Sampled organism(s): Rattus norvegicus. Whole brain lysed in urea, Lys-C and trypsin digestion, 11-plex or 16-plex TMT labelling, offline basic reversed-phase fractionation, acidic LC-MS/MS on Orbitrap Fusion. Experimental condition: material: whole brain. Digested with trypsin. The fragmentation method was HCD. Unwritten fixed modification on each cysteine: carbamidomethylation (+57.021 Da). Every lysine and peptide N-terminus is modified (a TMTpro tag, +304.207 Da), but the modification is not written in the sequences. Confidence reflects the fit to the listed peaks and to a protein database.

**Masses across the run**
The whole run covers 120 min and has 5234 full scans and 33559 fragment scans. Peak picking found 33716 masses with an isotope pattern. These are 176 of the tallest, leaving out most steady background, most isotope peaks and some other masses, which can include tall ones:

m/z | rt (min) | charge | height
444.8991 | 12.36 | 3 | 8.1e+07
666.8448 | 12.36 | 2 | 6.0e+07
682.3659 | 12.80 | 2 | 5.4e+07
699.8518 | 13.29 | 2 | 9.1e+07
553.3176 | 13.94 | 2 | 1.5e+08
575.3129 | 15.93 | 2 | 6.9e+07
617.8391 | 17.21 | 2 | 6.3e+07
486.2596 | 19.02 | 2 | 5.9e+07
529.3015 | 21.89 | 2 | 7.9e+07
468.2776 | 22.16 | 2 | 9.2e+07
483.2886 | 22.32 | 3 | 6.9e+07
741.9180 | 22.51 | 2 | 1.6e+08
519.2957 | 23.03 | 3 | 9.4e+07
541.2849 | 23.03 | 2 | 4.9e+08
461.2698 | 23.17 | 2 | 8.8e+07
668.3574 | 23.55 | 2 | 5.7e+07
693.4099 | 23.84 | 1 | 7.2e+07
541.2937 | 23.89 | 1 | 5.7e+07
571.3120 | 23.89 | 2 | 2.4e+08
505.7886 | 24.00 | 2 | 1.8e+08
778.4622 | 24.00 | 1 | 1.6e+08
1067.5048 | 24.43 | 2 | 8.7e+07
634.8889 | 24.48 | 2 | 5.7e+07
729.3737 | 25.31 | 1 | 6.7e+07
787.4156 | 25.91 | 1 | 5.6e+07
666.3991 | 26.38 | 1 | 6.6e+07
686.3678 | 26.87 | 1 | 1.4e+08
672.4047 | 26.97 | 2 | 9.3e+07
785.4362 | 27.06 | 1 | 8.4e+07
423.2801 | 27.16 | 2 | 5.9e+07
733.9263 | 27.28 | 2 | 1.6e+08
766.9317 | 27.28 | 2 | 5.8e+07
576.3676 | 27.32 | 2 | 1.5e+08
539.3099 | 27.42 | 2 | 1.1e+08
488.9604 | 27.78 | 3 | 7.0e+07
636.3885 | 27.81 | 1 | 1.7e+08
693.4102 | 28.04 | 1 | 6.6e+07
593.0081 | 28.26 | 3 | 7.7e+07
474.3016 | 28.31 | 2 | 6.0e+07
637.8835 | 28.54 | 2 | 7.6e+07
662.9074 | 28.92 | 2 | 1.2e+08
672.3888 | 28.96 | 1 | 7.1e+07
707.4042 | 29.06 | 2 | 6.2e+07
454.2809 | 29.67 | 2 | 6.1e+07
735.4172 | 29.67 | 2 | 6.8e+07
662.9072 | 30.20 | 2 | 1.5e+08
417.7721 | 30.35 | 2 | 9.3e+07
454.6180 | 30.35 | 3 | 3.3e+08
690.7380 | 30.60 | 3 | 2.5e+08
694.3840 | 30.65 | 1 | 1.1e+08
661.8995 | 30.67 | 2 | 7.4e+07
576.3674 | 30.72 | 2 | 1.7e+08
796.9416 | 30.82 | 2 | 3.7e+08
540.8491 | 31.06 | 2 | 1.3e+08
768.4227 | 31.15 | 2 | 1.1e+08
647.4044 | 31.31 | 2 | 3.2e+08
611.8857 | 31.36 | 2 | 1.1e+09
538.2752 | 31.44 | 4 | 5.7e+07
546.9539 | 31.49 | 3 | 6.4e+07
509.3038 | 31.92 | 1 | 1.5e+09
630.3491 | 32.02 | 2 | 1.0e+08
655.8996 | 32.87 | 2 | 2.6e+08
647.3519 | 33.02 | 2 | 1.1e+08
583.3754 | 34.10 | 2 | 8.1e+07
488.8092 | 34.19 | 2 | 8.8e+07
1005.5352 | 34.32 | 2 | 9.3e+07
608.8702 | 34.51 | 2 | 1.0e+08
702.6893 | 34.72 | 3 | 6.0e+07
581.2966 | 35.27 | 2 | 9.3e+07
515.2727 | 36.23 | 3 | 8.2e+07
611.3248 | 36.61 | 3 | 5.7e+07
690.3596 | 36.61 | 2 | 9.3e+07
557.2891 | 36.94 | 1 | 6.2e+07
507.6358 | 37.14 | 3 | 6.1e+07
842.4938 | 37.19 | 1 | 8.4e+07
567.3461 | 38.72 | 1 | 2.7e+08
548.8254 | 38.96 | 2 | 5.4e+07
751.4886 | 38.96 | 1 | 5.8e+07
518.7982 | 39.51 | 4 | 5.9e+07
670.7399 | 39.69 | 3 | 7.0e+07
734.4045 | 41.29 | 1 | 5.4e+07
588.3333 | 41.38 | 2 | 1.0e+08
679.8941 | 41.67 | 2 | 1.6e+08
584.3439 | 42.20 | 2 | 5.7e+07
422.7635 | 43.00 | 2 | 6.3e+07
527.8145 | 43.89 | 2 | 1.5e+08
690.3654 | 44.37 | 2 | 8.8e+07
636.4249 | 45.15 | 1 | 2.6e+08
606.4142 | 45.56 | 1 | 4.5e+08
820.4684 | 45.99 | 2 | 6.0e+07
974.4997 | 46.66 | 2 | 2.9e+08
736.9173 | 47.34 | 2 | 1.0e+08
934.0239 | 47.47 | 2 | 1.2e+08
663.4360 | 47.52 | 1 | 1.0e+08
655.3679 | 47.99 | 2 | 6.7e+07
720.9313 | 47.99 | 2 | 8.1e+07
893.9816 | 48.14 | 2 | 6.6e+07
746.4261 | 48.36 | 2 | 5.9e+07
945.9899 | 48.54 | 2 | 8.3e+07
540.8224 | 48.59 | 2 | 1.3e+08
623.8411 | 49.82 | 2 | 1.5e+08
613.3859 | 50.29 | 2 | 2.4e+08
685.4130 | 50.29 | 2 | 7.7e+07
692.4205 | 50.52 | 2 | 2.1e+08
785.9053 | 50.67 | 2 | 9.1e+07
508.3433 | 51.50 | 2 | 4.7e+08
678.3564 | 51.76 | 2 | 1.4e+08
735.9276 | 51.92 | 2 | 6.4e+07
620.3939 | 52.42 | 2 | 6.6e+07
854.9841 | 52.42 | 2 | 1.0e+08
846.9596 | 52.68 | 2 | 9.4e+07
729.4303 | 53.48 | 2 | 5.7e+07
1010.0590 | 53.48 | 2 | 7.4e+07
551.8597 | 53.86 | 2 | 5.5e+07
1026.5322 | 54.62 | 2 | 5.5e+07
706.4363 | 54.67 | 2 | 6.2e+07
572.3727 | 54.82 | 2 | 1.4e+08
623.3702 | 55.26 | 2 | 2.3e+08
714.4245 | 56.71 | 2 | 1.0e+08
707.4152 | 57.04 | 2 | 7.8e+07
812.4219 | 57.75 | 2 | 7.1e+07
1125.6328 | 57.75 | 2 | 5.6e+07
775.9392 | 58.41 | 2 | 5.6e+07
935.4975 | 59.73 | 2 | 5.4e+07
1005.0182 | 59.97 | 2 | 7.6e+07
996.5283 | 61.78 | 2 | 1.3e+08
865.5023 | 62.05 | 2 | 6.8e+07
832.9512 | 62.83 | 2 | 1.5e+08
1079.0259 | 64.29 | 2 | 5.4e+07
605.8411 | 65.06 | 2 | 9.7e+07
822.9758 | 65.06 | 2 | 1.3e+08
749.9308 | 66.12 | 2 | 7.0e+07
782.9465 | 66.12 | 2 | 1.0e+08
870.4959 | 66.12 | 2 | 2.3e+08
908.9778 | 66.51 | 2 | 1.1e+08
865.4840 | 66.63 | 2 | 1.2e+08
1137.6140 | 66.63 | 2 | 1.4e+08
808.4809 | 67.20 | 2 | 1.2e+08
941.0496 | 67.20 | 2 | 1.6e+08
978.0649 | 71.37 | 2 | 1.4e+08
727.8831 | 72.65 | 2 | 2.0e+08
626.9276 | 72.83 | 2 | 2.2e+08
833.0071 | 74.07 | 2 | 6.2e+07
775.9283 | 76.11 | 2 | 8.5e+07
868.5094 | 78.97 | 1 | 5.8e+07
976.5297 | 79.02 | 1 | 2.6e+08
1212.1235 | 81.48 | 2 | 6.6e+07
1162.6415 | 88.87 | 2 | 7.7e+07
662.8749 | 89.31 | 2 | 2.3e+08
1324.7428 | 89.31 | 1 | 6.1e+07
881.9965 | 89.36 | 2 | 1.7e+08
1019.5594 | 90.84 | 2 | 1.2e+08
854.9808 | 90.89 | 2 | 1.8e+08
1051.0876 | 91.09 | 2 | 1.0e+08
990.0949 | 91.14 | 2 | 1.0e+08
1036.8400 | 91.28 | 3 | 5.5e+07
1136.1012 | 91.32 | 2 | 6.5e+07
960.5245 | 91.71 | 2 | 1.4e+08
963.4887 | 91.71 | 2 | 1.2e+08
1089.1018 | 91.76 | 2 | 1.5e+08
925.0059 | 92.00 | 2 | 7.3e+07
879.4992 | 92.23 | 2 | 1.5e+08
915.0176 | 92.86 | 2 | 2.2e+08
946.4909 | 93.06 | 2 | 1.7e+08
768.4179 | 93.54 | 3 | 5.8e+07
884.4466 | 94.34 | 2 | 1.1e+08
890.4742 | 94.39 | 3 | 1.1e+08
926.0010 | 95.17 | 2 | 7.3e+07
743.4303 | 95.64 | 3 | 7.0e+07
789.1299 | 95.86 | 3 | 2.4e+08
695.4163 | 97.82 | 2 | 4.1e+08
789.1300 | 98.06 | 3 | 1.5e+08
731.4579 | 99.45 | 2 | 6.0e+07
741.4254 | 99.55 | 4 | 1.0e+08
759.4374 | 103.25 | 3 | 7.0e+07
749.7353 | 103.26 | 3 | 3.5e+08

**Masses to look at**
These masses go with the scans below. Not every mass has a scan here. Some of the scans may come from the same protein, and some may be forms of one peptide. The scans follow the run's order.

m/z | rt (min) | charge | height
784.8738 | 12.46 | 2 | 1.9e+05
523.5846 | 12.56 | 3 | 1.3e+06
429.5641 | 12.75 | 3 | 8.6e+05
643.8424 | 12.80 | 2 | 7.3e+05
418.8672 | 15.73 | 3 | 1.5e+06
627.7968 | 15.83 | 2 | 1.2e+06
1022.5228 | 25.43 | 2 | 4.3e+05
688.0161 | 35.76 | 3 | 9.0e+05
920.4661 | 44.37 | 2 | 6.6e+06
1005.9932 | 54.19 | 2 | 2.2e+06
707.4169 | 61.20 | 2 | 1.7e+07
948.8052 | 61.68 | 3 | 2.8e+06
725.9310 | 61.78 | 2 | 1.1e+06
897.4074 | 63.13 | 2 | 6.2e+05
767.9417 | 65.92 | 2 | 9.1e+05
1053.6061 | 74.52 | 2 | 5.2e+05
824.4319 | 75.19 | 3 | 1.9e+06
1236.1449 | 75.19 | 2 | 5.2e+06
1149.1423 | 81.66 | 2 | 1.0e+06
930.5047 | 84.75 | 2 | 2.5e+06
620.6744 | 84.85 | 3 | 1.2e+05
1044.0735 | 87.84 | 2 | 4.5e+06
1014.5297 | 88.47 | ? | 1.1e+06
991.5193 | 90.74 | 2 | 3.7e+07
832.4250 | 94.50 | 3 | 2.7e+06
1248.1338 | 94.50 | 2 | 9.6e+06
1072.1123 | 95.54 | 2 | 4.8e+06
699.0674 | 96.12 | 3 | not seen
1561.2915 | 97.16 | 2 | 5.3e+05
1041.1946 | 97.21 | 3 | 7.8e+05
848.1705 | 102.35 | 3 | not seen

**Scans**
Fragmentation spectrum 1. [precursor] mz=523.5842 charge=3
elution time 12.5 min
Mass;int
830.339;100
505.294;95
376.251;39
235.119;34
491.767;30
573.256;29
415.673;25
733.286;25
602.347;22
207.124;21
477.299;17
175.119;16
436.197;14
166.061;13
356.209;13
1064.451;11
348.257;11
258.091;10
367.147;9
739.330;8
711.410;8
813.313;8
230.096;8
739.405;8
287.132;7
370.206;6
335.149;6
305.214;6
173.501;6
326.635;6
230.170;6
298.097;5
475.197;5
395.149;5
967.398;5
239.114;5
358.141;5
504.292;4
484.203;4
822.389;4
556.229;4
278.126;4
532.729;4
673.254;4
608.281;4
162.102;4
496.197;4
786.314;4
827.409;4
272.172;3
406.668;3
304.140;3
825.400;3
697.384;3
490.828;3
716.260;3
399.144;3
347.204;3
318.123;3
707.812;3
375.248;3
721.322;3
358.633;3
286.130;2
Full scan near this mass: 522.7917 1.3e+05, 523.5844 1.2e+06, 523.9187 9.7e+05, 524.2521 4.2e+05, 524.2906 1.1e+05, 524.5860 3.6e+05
Candidate sequences: {"AEPHPCHTCR": "very high"}
Peak identities:
ion	m/z
y1	175.119
y2	335.149
y3	436.197
y4	573.256
y4 2+	287.132
y5	733.286
y5 2+	367.147
y6	830.339
y6 2+	415.673
y7	967.398
y7 2+	484.203
y8	1064.451
y8 2+	532.729
b1	376.251
b2	505.294
b3	602.347
b4	739.405
b4 2+	370.206
y2-NH3	318.123
y4-NH3	556.229
y4-H2O 2+	278.126
y5-NH3	716.260
y5-H2O 2+	358.141
y5-NH3 2+	358.633
y6-NH3	813.313
y6-H2O 2+	406.668
y7-H2O 2+	475.197
a1	348.257
a2	477.299
a4	711.410
int. PH-CO	207.124
int. PC-CO	230.096
int. PH	235.119
int. HT	239.114
int. PC	258.091
int. CH	298.097
int. HPC	395.149
int. CHT	399.144
int. PCHT	496.197
whole tag	305.214

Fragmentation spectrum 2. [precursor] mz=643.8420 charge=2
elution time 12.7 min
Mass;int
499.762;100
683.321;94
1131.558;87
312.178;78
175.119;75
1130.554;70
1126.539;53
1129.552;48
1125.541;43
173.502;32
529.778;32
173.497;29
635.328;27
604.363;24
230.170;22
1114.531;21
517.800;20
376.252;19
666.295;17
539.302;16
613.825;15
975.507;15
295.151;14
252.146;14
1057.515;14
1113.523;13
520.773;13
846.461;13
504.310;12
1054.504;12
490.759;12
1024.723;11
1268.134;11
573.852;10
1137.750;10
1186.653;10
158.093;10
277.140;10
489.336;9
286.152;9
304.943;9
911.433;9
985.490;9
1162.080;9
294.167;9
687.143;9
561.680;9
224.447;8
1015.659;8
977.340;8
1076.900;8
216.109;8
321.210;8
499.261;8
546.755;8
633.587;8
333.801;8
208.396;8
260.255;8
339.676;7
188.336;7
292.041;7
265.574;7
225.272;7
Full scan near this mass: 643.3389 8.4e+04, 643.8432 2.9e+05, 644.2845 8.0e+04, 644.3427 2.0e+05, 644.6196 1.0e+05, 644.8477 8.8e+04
Candidate sequences: {"AIDNQEHR": "very high"}
Peak identities:
ion	m/z
y1	175.119
y2	312.178
y5	683.321
y7	911.433
b1	376.252
b2	489.336
b3	604.363
b5	846.461
b6	975.507
y1-NH3	158.093
y2-H2O	294.167
y2-NH3	295.151
y5-NH3	666.295
precursor-NH3 2+	635.328

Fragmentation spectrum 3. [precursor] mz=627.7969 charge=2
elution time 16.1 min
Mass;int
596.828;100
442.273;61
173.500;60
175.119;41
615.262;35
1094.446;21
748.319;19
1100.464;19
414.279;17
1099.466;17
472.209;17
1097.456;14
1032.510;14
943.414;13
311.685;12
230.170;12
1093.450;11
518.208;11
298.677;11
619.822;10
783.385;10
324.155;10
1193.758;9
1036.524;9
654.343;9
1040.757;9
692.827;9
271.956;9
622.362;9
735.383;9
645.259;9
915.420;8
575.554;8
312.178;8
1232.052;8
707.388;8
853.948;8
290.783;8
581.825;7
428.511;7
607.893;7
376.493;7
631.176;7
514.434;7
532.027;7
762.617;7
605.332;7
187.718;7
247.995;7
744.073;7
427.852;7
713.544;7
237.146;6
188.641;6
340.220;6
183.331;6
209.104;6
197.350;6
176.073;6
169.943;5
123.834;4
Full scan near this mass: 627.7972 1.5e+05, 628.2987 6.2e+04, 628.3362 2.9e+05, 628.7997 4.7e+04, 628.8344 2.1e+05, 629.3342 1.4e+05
Candidate sequences: {"SDFECHR": "high"}
Peak identities:
ion	m/z
y1	175.119
y2	312.178
y3	472.209
y5	748.319
b3	654.343
b4	783.385
b5	943.414
a5	915.420

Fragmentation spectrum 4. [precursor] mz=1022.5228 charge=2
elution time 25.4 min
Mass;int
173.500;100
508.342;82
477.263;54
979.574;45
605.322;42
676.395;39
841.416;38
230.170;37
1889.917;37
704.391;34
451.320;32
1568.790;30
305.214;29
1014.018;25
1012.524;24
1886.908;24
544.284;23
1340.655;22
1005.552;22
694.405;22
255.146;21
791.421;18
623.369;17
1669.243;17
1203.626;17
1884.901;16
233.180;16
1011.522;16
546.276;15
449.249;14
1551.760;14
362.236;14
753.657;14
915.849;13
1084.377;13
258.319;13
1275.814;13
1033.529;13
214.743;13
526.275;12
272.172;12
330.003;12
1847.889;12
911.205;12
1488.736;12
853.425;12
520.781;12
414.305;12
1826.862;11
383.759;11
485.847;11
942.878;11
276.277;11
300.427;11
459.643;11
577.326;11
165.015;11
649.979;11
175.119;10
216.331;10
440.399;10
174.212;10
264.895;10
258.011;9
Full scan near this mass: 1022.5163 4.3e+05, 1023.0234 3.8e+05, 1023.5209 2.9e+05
Candidate sequences: {"GDQVSQNGLPAEQGSPR": "very high"}
Peak identities:
ion	m/z
y1	175.119
y2	272.172
y5	544.284
y8	841.416
y10	1011.522
y13	1340.655
b1	362.236
b2	477.263
b3	605.322
b4	704.391
b5	791.421
b7	1033.529
b9	1203.626
y2-NH3	255.146
y5-H2O	526.275
a3	577.326
a4	676.395
precursor-NH3 2+	1014.018
whole tag	305.214

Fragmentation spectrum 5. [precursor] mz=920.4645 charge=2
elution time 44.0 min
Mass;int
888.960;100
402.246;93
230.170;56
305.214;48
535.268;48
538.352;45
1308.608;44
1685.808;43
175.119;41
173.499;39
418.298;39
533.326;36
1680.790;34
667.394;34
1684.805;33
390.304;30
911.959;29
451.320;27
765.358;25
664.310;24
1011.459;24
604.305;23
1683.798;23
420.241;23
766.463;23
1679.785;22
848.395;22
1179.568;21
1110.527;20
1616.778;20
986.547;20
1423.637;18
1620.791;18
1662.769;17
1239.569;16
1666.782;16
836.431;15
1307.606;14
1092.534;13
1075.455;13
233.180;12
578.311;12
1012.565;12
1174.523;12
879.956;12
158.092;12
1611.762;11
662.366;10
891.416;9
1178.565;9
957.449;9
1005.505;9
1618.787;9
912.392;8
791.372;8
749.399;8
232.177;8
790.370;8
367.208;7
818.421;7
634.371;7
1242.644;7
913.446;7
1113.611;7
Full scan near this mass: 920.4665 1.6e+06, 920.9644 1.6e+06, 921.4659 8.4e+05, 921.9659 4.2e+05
Candidate sequences: {"IDESSLTGESDQVR": "very high"}
Peak identities:
ion	m/z
y1	175.119
y3	402.246
y5	604.305
y7	790.370
y8	891.416
y11	1178.565
y12	1307.606
b1	418.298
b2	533.326
b3	662.366
b4	749.399
b5	836.431
y1-NH3	158.092
b5-H2O	818.421
a1	390.304
a3	634.371
precursor-NH3 2+	911.959
whole tag	305.214

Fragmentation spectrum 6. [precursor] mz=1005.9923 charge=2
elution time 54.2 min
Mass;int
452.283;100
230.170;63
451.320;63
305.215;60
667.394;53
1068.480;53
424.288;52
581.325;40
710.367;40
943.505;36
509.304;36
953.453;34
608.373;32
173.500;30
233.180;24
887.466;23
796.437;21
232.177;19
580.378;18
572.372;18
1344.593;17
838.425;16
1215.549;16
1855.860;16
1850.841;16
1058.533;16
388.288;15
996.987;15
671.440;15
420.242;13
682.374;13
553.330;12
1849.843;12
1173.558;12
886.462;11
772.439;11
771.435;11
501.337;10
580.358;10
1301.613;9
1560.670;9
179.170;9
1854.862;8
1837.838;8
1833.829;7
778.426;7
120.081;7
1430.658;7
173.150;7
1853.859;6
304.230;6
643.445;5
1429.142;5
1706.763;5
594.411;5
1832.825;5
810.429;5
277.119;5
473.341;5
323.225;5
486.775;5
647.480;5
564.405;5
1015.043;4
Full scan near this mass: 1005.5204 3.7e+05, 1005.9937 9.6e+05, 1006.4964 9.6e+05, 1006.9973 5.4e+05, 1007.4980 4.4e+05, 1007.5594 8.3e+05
Candidate sequences: {"FEEQDDFESEK": "very high"}
Peak identities:
ion	m/z
y1	451.320
y2	580.358
y3	667.394
y4	796.437
y5	943.505
y6	1058.533
y7	1173.558
y8	1301.613
y9	1430.658
b1	452.283
b2	581.325
b3	710.367
b4	838.425
b5	953.453
b6	1068.480
b7	1215.549
b8	1344.593
b10	1560.670
y4-H2O	778.426
a1	424.288
a2	553.330
a3	682.374
a4	810.429
precursor-H2O 2+	996.987
int. FE	277.119
imm(F)	120.081
whole tag	305.215

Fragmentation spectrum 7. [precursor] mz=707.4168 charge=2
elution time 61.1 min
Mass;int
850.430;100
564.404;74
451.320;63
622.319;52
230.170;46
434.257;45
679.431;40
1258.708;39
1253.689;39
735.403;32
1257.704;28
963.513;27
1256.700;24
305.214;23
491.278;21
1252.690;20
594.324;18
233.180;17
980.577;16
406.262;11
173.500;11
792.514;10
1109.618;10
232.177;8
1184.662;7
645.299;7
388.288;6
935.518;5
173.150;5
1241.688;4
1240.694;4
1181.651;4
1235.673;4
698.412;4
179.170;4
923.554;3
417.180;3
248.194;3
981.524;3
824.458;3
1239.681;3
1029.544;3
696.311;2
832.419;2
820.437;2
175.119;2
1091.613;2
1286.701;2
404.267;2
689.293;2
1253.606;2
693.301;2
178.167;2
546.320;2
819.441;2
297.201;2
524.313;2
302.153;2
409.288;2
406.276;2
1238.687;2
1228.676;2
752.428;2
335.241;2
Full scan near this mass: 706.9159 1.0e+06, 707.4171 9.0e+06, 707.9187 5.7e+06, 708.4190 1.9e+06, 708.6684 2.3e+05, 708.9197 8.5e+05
Candidate sequences: {"EGMIDIK": "very high"}
Peak identities:
ion	m/z
y1	451.320
y2	564.404
y3	679.431
y4	792.514
y5	923.554
y6	980.577
b1	434.257
b2	491.278
b3	622.319
b4	735.403
b5	850.430
b6	963.513
b5-H2O	832.419
a1	406.262
a3	594.324
a6	935.518
precursor-H2O 2+	698.412
int. GMI	302.153
int. GMID	417.180
whole tag	305.214

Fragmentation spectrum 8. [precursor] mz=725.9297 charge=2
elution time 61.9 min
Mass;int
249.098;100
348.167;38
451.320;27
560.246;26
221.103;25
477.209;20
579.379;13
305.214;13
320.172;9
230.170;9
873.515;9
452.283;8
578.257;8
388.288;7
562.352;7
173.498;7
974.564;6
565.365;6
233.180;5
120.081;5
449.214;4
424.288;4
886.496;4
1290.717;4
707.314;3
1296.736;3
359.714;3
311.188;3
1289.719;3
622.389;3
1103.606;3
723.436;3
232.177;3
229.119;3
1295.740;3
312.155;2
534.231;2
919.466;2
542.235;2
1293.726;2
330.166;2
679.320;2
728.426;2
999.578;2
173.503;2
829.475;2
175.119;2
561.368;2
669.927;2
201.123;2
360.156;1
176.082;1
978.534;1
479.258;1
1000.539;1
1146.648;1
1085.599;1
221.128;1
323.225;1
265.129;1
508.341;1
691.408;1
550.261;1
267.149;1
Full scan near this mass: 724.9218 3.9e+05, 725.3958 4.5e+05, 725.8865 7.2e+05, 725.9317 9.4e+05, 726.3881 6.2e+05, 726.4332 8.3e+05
Candidate sequences: {"FGITGYGK": "low", "FIGTGYGK": "very low", "FGITYGGK": "very low"}
These differ by one swap of neighbours.
Peak identities, assuming the first:
ion	m/z
y1	451.320
y2	508.341
y4	728.426
y5	829.475
y7	999.578
b1	452.283
b3	622.389
b4	723.436
b7	1000.539
a1	424.288
imm(F)	120.081
whole tag	305.214

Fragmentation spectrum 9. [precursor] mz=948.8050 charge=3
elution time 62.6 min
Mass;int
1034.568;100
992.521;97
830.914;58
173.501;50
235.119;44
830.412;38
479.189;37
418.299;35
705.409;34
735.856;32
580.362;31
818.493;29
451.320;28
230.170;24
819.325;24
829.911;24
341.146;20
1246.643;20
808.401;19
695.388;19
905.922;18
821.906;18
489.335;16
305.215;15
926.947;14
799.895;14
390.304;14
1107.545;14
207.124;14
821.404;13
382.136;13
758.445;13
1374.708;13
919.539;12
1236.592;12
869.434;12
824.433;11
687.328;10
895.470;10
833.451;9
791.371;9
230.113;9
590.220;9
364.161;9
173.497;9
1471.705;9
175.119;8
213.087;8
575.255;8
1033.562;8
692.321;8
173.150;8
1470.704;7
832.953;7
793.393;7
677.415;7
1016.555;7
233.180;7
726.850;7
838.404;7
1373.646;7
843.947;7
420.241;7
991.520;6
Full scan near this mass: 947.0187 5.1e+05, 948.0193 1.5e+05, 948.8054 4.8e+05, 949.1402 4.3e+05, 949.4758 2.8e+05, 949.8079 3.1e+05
Candidate sequences: {"LASELTDPDQPHEDPAEDEK": "very high"}
Peak identities:
ion	m/z
y1	451.320
y2	580.362
y3	695.388
y4	824.433
y5	895.470
y6	992.521
y7	1107.545
y8	1236.592
y9	1373.646
y9 2+	687.328
y10	1470.704
y10 2+	735.856
y13 2+	905.922
b1	418.299
b2	489.335
b4	705.409
b5	818.493
b6	919.539
b7	1034.568
b9	1246.643
b10	1374.708
b13 2+	869.434
b14 2+	926.947
y10-H2O 2+	726.850
y11-NH3 2+	791.371
b7-H2O	1016.555
a1	390.304
a4	677.415
int. PH-CO	207.124
int. DP	213.087
int. PH	235.119
int. PDQ	341.146
int. PHE	364.161
int. HED	382.136
int. PHED	479.189
int. PDQPH	575.255
whole tag	305.215
y10 isotope	1471.705

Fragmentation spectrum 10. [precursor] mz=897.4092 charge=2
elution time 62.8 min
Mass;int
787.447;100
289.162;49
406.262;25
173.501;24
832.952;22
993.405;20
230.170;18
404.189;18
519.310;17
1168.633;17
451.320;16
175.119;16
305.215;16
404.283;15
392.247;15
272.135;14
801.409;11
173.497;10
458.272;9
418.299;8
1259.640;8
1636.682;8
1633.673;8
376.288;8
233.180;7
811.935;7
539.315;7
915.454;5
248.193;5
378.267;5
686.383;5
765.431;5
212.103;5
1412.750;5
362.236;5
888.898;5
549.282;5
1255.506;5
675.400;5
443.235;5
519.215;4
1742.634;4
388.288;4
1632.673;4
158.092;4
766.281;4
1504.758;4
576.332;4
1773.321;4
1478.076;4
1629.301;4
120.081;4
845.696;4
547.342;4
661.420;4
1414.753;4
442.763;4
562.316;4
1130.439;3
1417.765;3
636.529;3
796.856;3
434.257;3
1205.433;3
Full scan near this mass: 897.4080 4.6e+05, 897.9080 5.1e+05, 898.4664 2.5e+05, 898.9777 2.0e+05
Candidate sequences: {"SFFDNISCDDNR": "very high"}
Peak identities:
ion	m/z
y1	175.119
y2	289.162
y3	404.189
y4	519.215
y6	766.281
y8	993.405
y10	1255.506
b1	392.247
b2	539.315
b3	686.383
b4	801.409
b5	915.454
y1-NH3	158.092
y2-NH3	272.135
precursor-NH3 2+	888.898
imm(F)	120.081
whole tag	305.215

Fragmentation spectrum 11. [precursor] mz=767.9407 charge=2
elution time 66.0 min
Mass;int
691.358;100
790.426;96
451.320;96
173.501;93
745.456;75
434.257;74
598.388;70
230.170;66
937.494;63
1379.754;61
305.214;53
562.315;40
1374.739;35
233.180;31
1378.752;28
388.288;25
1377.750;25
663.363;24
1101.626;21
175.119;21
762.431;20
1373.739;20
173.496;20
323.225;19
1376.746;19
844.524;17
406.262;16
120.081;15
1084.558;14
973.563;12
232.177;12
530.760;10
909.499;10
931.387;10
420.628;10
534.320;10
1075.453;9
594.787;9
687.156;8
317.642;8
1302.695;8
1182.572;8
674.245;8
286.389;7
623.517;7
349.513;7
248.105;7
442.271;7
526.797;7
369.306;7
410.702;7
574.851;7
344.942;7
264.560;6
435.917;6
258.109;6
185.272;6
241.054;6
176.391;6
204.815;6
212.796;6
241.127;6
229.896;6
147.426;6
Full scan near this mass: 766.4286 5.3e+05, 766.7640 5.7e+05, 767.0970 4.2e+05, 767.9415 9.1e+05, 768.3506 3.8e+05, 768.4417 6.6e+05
Candidate sequences: {"ELENFFK": "very low"}
Peak identities:
ion	m/z
y1	451.320
y2	598.388
y3	745.456
y6	1101.626
b1	434.257
b4	790.426
b5	937.494
b6	1084.558
a1	406.262
a4	762.431
a5	909.499
imm(F)	120.081
whole tag	305.214

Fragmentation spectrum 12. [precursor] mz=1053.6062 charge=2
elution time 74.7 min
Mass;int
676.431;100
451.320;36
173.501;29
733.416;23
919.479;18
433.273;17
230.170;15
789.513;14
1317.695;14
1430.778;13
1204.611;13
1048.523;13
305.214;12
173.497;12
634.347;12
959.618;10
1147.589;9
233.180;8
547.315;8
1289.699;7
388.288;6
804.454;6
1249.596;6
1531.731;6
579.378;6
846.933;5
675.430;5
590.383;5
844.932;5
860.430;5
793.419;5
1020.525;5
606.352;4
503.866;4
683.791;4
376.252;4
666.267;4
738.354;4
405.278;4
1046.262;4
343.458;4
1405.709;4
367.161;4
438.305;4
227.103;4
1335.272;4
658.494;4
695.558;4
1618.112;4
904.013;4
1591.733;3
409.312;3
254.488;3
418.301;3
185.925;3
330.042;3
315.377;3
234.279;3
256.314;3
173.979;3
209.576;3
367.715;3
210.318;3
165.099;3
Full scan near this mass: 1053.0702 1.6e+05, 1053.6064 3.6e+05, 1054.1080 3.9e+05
Candidate sequences: {"QNSVADEVGLLPQK": "very high"}
Peak identities:
ion	m/z
y1	451.320
y2	579.378
y3	676.431
y4	789.513
y6	959.618
b1	433.273
b2	547.315
b3	634.347
b4	733.416
b5	804.454
b6	919.479
b7	1048.523
b8	1147.589
b9	1204.611
b10	1317.695
b11	1430.778
a1	405.278
a3	606.352
a7	1020.525
a10	1289.699
whole tag	305.214

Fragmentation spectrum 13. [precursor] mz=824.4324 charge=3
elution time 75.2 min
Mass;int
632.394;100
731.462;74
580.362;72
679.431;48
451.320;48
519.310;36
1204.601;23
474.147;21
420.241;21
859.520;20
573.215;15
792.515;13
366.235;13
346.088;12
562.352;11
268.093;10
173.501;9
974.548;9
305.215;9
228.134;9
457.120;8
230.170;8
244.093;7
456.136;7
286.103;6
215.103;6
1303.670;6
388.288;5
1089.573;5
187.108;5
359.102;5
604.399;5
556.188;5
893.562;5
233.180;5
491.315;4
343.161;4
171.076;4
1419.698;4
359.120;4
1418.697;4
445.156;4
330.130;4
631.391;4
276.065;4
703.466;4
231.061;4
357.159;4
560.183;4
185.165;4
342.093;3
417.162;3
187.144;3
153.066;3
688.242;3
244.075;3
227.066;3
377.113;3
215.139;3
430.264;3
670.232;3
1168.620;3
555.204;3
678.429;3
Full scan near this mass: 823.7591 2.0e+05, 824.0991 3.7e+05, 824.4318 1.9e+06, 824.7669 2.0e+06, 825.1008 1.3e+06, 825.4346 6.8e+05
Candidate sequences: {"DVIVQDDDVDCTLVEK": "very high"}
Peak identities:
ion	m/z
y1	451.320
y2	580.362
y3	679.431
y4	792.515
y5	893.562
y7	1168.620
b1	420.241
b2	519.310
b3	632.394
b4	731.462
b5	859.520
b6	974.548
b7	1089.573
b8	1204.601
b9	1303.670
b10	1418.697
y2-H2O	562.352
a2	491.315
a3	604.399
a4	703.466
int. DV-CO	187.108
int. TL-CO	187.144
int. DV	215.103
int. TL	215.139
int. VQ	228.134
int. DD	231.061
int. QD	244.093
int. DC	276.065
int. DDV	330.130
int. VQD	343.161
int. DDD	346.088
int. DCT-H2O	359.102
int. QDD	359.120
int. DCT	377.113
int. DDDV	445.156
int. QDDD	474.147
whole tag	305.215
b10 isotope	1419.698

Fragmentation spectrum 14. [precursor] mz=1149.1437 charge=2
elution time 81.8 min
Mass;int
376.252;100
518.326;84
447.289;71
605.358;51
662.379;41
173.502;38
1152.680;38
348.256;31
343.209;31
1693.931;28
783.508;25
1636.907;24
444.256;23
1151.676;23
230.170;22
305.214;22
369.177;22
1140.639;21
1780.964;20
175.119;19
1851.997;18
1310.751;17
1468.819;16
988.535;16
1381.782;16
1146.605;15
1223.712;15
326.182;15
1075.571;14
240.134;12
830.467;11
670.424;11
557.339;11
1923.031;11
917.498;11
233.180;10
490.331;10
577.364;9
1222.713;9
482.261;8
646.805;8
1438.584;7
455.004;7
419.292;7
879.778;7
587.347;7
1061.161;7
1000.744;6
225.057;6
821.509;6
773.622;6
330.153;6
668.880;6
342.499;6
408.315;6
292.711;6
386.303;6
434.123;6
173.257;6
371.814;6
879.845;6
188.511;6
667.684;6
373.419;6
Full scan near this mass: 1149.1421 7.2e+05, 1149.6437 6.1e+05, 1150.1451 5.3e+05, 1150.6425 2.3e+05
Candidate sequences: {"AAASGPASASAPAAEILLTPAR": "very high"}
Peak identities:
ion	m/z
y1	175.119
y3	343.209
y4	444.256
y5	557.339
y6	670.424
y7	783.508
y11	1151.676
y12	1222.713
b1	376.252
b2	447.289
b3	518.326
b4	605.358
b5	662.379
b7	830.467
b8	917.498
b9	988.535
b10	1075.571
b11	1146.605
y3-NH3	326.182
b4-H2O	587.347
a1	348.256
a2	419.292
a3	490.331
a4	577.364
precursor-NH3 2+	1140.639
int. APA	240.134
int. PAAE	369.177
int. PAAEI	482.261
whole tag	305.214

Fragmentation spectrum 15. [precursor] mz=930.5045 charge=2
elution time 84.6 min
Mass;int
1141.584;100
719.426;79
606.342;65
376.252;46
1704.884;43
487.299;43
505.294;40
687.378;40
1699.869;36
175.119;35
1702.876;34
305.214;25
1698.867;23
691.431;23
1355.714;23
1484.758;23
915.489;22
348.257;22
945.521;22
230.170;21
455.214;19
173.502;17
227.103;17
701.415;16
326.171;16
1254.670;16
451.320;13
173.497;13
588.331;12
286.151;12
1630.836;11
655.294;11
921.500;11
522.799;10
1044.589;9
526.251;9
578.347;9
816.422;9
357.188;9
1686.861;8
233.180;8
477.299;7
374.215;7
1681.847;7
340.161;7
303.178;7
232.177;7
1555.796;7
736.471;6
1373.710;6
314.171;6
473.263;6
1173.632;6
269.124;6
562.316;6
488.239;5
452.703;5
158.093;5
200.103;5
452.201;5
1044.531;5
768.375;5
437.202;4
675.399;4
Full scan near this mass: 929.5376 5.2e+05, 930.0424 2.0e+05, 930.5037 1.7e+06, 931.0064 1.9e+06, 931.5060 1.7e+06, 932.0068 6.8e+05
Candidate sequences: {"AETLPEVEAELAQR": "very high"}
Peak identities:
ion	m/z
y1	175.119
y2	303.178
y3	374.215
y4	487.299
y6	687.378
y7	816.422
y8	915.489
y9	1044.531
y10	1141.584
y11	1254.670
y12	1355.714
y13	1484.758
b1	376.252
b2	505.294
b3	606.342
b4	719.426
b6	945.521
b7	1044.589
b8	1173.632
b10	1373.710
y1-NH3	158.093
y2-NH3	286.151
y3-NH3	357.188
b3-H2O	588.331
b4-H2O	701.415
a1	348.257
a2	477.299
a3	578.347
a4	691.431
precursor-H2O 2+	921.500
int. AQ	200.103
int. PE	227.103
int. AEL	314.171
int. PEV	326.171
int. PEVE	455.214
int. PEVEA	526.251
int. PEVEAE	655.294
whole tag	305.214

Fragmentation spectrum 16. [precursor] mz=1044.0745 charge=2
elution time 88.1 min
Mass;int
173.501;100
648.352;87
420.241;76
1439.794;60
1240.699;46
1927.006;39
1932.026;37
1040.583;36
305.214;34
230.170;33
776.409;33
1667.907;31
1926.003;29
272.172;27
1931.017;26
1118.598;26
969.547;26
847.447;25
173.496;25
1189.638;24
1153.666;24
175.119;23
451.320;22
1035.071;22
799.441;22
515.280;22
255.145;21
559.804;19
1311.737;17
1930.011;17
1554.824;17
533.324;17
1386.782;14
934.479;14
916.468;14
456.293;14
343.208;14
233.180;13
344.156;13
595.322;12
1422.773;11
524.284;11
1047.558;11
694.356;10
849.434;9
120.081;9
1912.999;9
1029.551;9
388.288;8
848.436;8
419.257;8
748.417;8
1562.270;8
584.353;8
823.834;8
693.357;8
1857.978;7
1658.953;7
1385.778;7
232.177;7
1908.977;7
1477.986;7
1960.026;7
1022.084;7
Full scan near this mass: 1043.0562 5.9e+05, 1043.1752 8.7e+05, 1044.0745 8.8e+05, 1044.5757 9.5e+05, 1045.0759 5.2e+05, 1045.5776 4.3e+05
Candidate sequences: {"DLDQASLAAVSQQLAPR": "very high"}
Peak identities:
ion	m/z
y1	175.119
y2	272.172
y3	343.208
y4	456.293
y5	584.353
y7	799.441
y9	969.547
y10	1040.583
y11	1153.666
y12	1240.699
y13	1311.737
y14	1439.794
y15	1554.824
y16	1667.907
b1	420.241
b2	533.324
b3	648.352
b4	776.409
b5	847.447
b6	934.479
b7	1047.558
b8	1118.598
b9	1189.638
y2-NH3	255.145
y14-NH3	1422.773
b6-H2O	916.468
b7-H2O	1029.551
a4	748.417
precursor-H2O 2+	1035.071
int. SQQ	344.156
whole tag	305.214

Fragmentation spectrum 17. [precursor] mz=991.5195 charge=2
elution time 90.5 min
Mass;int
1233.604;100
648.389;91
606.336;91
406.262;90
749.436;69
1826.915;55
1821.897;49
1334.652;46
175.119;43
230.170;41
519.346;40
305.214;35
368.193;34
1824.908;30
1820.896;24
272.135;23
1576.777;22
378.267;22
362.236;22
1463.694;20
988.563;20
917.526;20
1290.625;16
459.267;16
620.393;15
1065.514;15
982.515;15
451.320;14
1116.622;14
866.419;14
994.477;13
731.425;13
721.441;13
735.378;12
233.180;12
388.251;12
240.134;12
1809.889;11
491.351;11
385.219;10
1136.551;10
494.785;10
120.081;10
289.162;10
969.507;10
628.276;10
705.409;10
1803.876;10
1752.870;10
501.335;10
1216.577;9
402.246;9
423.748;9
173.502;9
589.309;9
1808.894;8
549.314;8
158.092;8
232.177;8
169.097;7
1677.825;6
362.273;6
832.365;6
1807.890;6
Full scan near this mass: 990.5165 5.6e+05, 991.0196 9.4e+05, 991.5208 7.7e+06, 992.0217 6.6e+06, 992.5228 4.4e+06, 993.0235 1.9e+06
Candidate sequences: {"TLETPAAQMEGFLNR": "very high"}
Peak identities:
ion	m/z
y1	175.119
y2	289.162
y3	402.246
y4	549.314
y5	606.336
y6	735.378
y7	866.419
y8	994.477
y9	1065.514
y10	1136.551
y11	1233.604
y12	1334.652
y13	1463.694
y14	1576.777
b1	406.262
b2	519.346
b3	648.389
b4	749.436
b6	917.526
b7	988.563
b8	1116.622
y1-NH3	158.092
y2-NH3	272.135
y3-NH3	385.219
y5-NH3	589.309
y11-NH3	1216.577
b2-H2O	501.335
b4-H2O	731.425
a1	378.267
a2	491.351
a3	620.393
a4	721.441
precursor-H2O 2+	982.515
int. PA	169.097
int. PAA	240.134
int. PAAQ	368.193
int. PAAQME	628.276
imm(F)	120.081
whole tag	305.214

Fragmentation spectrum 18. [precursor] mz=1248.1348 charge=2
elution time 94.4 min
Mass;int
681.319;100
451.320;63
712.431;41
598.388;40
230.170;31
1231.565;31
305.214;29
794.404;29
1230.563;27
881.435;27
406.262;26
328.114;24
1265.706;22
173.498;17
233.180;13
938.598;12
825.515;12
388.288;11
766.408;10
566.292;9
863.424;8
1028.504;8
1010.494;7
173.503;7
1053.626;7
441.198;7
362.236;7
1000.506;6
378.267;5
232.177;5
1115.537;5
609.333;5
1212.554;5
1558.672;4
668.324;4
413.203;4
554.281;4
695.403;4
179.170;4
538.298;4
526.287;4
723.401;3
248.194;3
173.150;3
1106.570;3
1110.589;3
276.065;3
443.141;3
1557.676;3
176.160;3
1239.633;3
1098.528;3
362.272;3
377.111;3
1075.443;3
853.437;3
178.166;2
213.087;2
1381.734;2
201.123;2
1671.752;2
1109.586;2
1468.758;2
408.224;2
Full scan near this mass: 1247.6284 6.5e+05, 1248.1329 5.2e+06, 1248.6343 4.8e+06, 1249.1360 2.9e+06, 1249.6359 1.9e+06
Candidate sequences: {"TCDISFSDPDDLLNFK": "very high"}
Peak identities:
ion	m/z
y1	451.320
y2	598.388
y3	712.431
y4	825.515
y5	938.598
y6	1053.626
y8	1265.706
b1	406.262
b2	566.292
b3	681.319
b4	794.404
b5	881.435
b6	1028.504
b7	1115.537
b8	1230.563
b11	1557.676
y3-NH3	695.403
b5-H2O	863.424
b6-H2O	1010.494
b8-H2O	1212.554
a1	378.267
a2	538.298
a4	766.408
a5	853.437
a6	1000.506
int. IS	201.123
int. DP	213.087
int. CD	276.065
int. DPD	328.114
int. PDDL	441.198
int. DPDD	443.141
int. PDDLL	554.281
int. PDDLLN	668.324
whole tag	305.214
b8 isotope	1231.565
b11 isotope	1558.672

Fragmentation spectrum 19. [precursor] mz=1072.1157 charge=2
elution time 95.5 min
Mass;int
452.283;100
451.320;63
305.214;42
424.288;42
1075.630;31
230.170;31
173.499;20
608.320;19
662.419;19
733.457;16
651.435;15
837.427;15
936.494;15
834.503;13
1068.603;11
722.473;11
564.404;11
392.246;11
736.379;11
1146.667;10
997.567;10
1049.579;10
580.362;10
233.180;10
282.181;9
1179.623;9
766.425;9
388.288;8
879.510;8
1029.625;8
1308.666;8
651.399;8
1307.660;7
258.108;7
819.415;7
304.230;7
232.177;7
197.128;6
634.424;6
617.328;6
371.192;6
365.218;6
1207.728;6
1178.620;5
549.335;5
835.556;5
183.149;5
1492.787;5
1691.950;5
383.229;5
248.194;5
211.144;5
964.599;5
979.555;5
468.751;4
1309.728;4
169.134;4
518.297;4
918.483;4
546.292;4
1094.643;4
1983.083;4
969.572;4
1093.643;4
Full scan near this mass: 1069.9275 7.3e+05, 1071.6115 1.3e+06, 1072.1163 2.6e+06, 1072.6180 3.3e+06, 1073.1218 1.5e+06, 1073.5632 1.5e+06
Candidate sequences: {"STDQTVLEELASIK selected as M+1": "high"}
Peak identities:
ion	m/z
y1	451.320
y2	564.404
y3	651.435
y4	722.473
y5	835.556
y6	964.599
y7	1093.643
b1	392.246
b3	608.320
b4	736.379
b5	837.427
b6	936.494
b7	1049.579
b8	1178.620
b9	1307.660
y7-H2O	1075.630
b5-H2O	819.415
b6-H2O	918.483
whole tag	305.214
y7 isotope	1094.643
b8 isotope	1179.623
b9 isotope	1308.666

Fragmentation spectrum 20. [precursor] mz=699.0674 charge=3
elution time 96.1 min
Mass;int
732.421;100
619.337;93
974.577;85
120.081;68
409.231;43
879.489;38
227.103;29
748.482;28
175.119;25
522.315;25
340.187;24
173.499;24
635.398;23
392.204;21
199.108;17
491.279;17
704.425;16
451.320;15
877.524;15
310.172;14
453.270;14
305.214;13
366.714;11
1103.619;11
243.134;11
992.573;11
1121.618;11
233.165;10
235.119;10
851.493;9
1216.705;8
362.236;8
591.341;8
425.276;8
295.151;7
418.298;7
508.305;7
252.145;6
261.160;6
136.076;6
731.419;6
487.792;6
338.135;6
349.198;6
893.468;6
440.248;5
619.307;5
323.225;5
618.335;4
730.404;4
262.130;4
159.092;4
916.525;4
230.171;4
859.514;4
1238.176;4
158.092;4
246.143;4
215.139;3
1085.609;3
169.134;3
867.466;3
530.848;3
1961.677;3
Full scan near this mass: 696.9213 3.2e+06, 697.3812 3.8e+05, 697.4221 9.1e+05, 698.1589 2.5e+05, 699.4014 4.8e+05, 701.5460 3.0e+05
Candidate sequences: {"GEQLFLEPELIIPHR": "very high"}
Peak identities:
ion	m/z
y1	175.119
y3	409.231
y4	522.315
y5	635.398
y6	748.482
y7	877.524
y8	974.577
y8 2+	487.792
y9	1103.619
y10	1216.705
b1	362.236
b2	491.279
b3	619.337
b4	732.421
b5	879.489
b6	992.573
b7	1121.618
y1-NH3	158.092
y2-NH3	295.151
y3-NH3	392.204
y7-H2O	859.514
y9-H2O	1085.609
a3	591.341
a4	704.425
a5	851.493
int. EP-CO	199.108
int. LE-CO	215.139
int. EP	227.103
int. LF-CO	233.165
int. PH	235.119
int. LE	243.134
int. LF	261.160
int. LEP	340.187
int. PELI	453.270
imm(F)	120.081
whole tag	305.214

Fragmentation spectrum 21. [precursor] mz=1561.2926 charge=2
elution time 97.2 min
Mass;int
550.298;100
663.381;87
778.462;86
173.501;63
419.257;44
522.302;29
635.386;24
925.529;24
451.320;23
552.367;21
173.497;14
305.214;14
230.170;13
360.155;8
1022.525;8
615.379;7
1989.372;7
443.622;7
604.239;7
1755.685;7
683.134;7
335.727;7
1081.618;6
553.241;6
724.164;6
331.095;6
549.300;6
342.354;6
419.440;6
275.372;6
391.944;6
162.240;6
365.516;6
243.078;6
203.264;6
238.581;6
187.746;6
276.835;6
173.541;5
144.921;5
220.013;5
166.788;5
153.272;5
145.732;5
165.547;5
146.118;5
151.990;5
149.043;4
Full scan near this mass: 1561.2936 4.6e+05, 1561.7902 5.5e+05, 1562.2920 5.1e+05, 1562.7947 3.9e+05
Candidate sequences: {"NMIPFDQM(+15.99)TIDDLNEVFPETK": "high"}
Peak identities:
ion	m/z
y1	451.320
y2	552.367
y4	778.462
y5	925.529
b1	419.257
b2	550.298
b3	663.381
b6	1022.525
a2	522.302
a3	635.386
int. PFD	360.155
whole tag	305.214

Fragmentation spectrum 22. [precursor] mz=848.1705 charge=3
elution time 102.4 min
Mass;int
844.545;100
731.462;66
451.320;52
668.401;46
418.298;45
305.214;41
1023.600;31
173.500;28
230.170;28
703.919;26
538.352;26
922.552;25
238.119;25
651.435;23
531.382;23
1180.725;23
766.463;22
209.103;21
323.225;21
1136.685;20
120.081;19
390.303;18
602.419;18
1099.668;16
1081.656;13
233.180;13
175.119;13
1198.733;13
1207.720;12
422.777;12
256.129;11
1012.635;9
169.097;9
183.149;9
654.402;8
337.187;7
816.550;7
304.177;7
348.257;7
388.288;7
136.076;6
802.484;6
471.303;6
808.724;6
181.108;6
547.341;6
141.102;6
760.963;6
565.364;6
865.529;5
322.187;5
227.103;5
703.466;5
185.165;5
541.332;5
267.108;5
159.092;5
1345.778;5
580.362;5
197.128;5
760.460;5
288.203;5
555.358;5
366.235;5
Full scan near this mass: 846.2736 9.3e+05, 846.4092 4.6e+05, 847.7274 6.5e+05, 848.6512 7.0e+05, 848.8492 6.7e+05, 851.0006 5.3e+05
Candidate sequences: {"LLAELPASVHALTGVDLSK": "high"}
Peak identities:
ion	m/z
y1	451.320
y2	538.352
y3	651.435
y4	766.463
y5	865.529
y6	922.552
y7	1023.600
y8	1136.685
y9	1207.720
b1	418.298
b2	531.382
b3	602.419
b4	731.462
b5	844.545
b7	1012.635
b8	1099.668
b9	1198.733
b10 2+	668.401
b11 2+	703.919
b12 2+	760.460
b8-H2O	1081.656
b9-H2O	1180.725
a1	390.303
a4	703.466
a5	816.550
int. PA-CO	141.102
int. PA	169.097
int. HA-CO	181.108
int. HA	209.103
int. PAS-H2O	238.119
int. PAS	256.129
int. HAL	322.187
whole tag	305.214
b12 2+ isotope	760.963

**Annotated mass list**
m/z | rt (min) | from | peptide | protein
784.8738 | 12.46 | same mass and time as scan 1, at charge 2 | AEPHPCHTCR | Creld1
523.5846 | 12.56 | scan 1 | AEPHPCHTCR | Creld1
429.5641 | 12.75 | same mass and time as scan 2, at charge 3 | AIDNQEHR | Lsm14a
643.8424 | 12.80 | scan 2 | AIDNQEHR | Lsm14a
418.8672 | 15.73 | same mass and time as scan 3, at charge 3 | SDFECHR | Creld1
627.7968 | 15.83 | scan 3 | SDFECHR | Creld1
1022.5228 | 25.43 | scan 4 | GDQVSQNGLPAEQGSPR | Sptbn1
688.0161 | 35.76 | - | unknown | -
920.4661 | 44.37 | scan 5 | IDESSLTGESDQVR | Atp2b2
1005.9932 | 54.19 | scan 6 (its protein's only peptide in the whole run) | FEEQDDFESEK | Osbpl8 (rests on one peptide)
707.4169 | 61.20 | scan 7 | EGMIDIK | Rab6b
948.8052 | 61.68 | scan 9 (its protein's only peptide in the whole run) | LASELTDPDQPHEDPAEDEK | Slc20a2 (rests on one peptide)
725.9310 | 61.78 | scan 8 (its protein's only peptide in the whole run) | FGITGYGK (uncertain) | Fsaf1, if the peptide is right (rests on one peptide)
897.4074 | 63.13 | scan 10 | SFFDNISCDDNR | Lsm14a
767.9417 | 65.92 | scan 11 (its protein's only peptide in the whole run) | ELENFFK (only a guess) | RCG37652 (A6KSM9), if the peptide is right (rests on one peptide)
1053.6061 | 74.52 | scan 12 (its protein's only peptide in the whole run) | QNSVADEVGLLPQK | Sun2 (rests on one peptide)
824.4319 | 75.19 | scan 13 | DVIVQDDDVDCTLVEK | Prkcg
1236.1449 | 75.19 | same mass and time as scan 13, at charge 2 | DVIVQDDDVDCTLVEK | Prkcg
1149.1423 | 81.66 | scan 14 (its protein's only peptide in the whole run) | AAASGPASASAPAAEILLTPAR | Itm2c (rests on one peptide)
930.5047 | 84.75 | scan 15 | AETLPEVEAELAQR | Ppfia2
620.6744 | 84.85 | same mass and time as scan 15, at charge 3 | AETLPEVEAELAQR | Ppfia2
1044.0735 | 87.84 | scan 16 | DLDQASLAAVSQQLAPR | Tln1
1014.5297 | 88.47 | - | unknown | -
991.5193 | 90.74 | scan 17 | TLETPAAQMEGFLNR | Sptbn1
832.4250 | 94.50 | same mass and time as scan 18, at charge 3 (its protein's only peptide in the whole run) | TCDISFSDPDDLLNFK | Ube2m (rests on one peptide)
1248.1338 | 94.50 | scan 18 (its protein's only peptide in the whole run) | TCDISFSDPDDLLNFK | Ube2m (rests on one peptide)
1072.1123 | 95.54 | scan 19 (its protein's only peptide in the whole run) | STDQTVLEELASIK selected as M+1 | Ranbp9 (rests on one peptide)
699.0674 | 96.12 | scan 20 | GEQLFLEPELIIPHR | Smpd4
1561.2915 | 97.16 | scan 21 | NMIPFDQM(+15.99)TIDDLNEVFPETK | Atp5pd
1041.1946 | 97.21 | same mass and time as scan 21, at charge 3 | NMIPFDQM(+15.99)TIDDLNEVFPETK | Atp5pd
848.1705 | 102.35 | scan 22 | LLAELPASVHALTGVDLSK | Flot2

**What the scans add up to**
- Scans 1 and 3: 2 peptides of Protein disulfide isomerase Creld1 (Creld1, Q4V7F2). These scans cover residues 41-50 and 101-107 of its 420 residues.
- Scans 2 and 10: 2 peptides of LSM14A mRNA processing body assembly factor (Lsm14a, A0A0G2JUK2). These scans cover residues 230-237 and 368-379 of its 477 residues.
- Scans 4 and 17: 2 peptides of Spectrin beta chain (Sptbn1, A6JQC5). These scans cover residues 2123-2139 and 2191-2205 of its 2363 residues.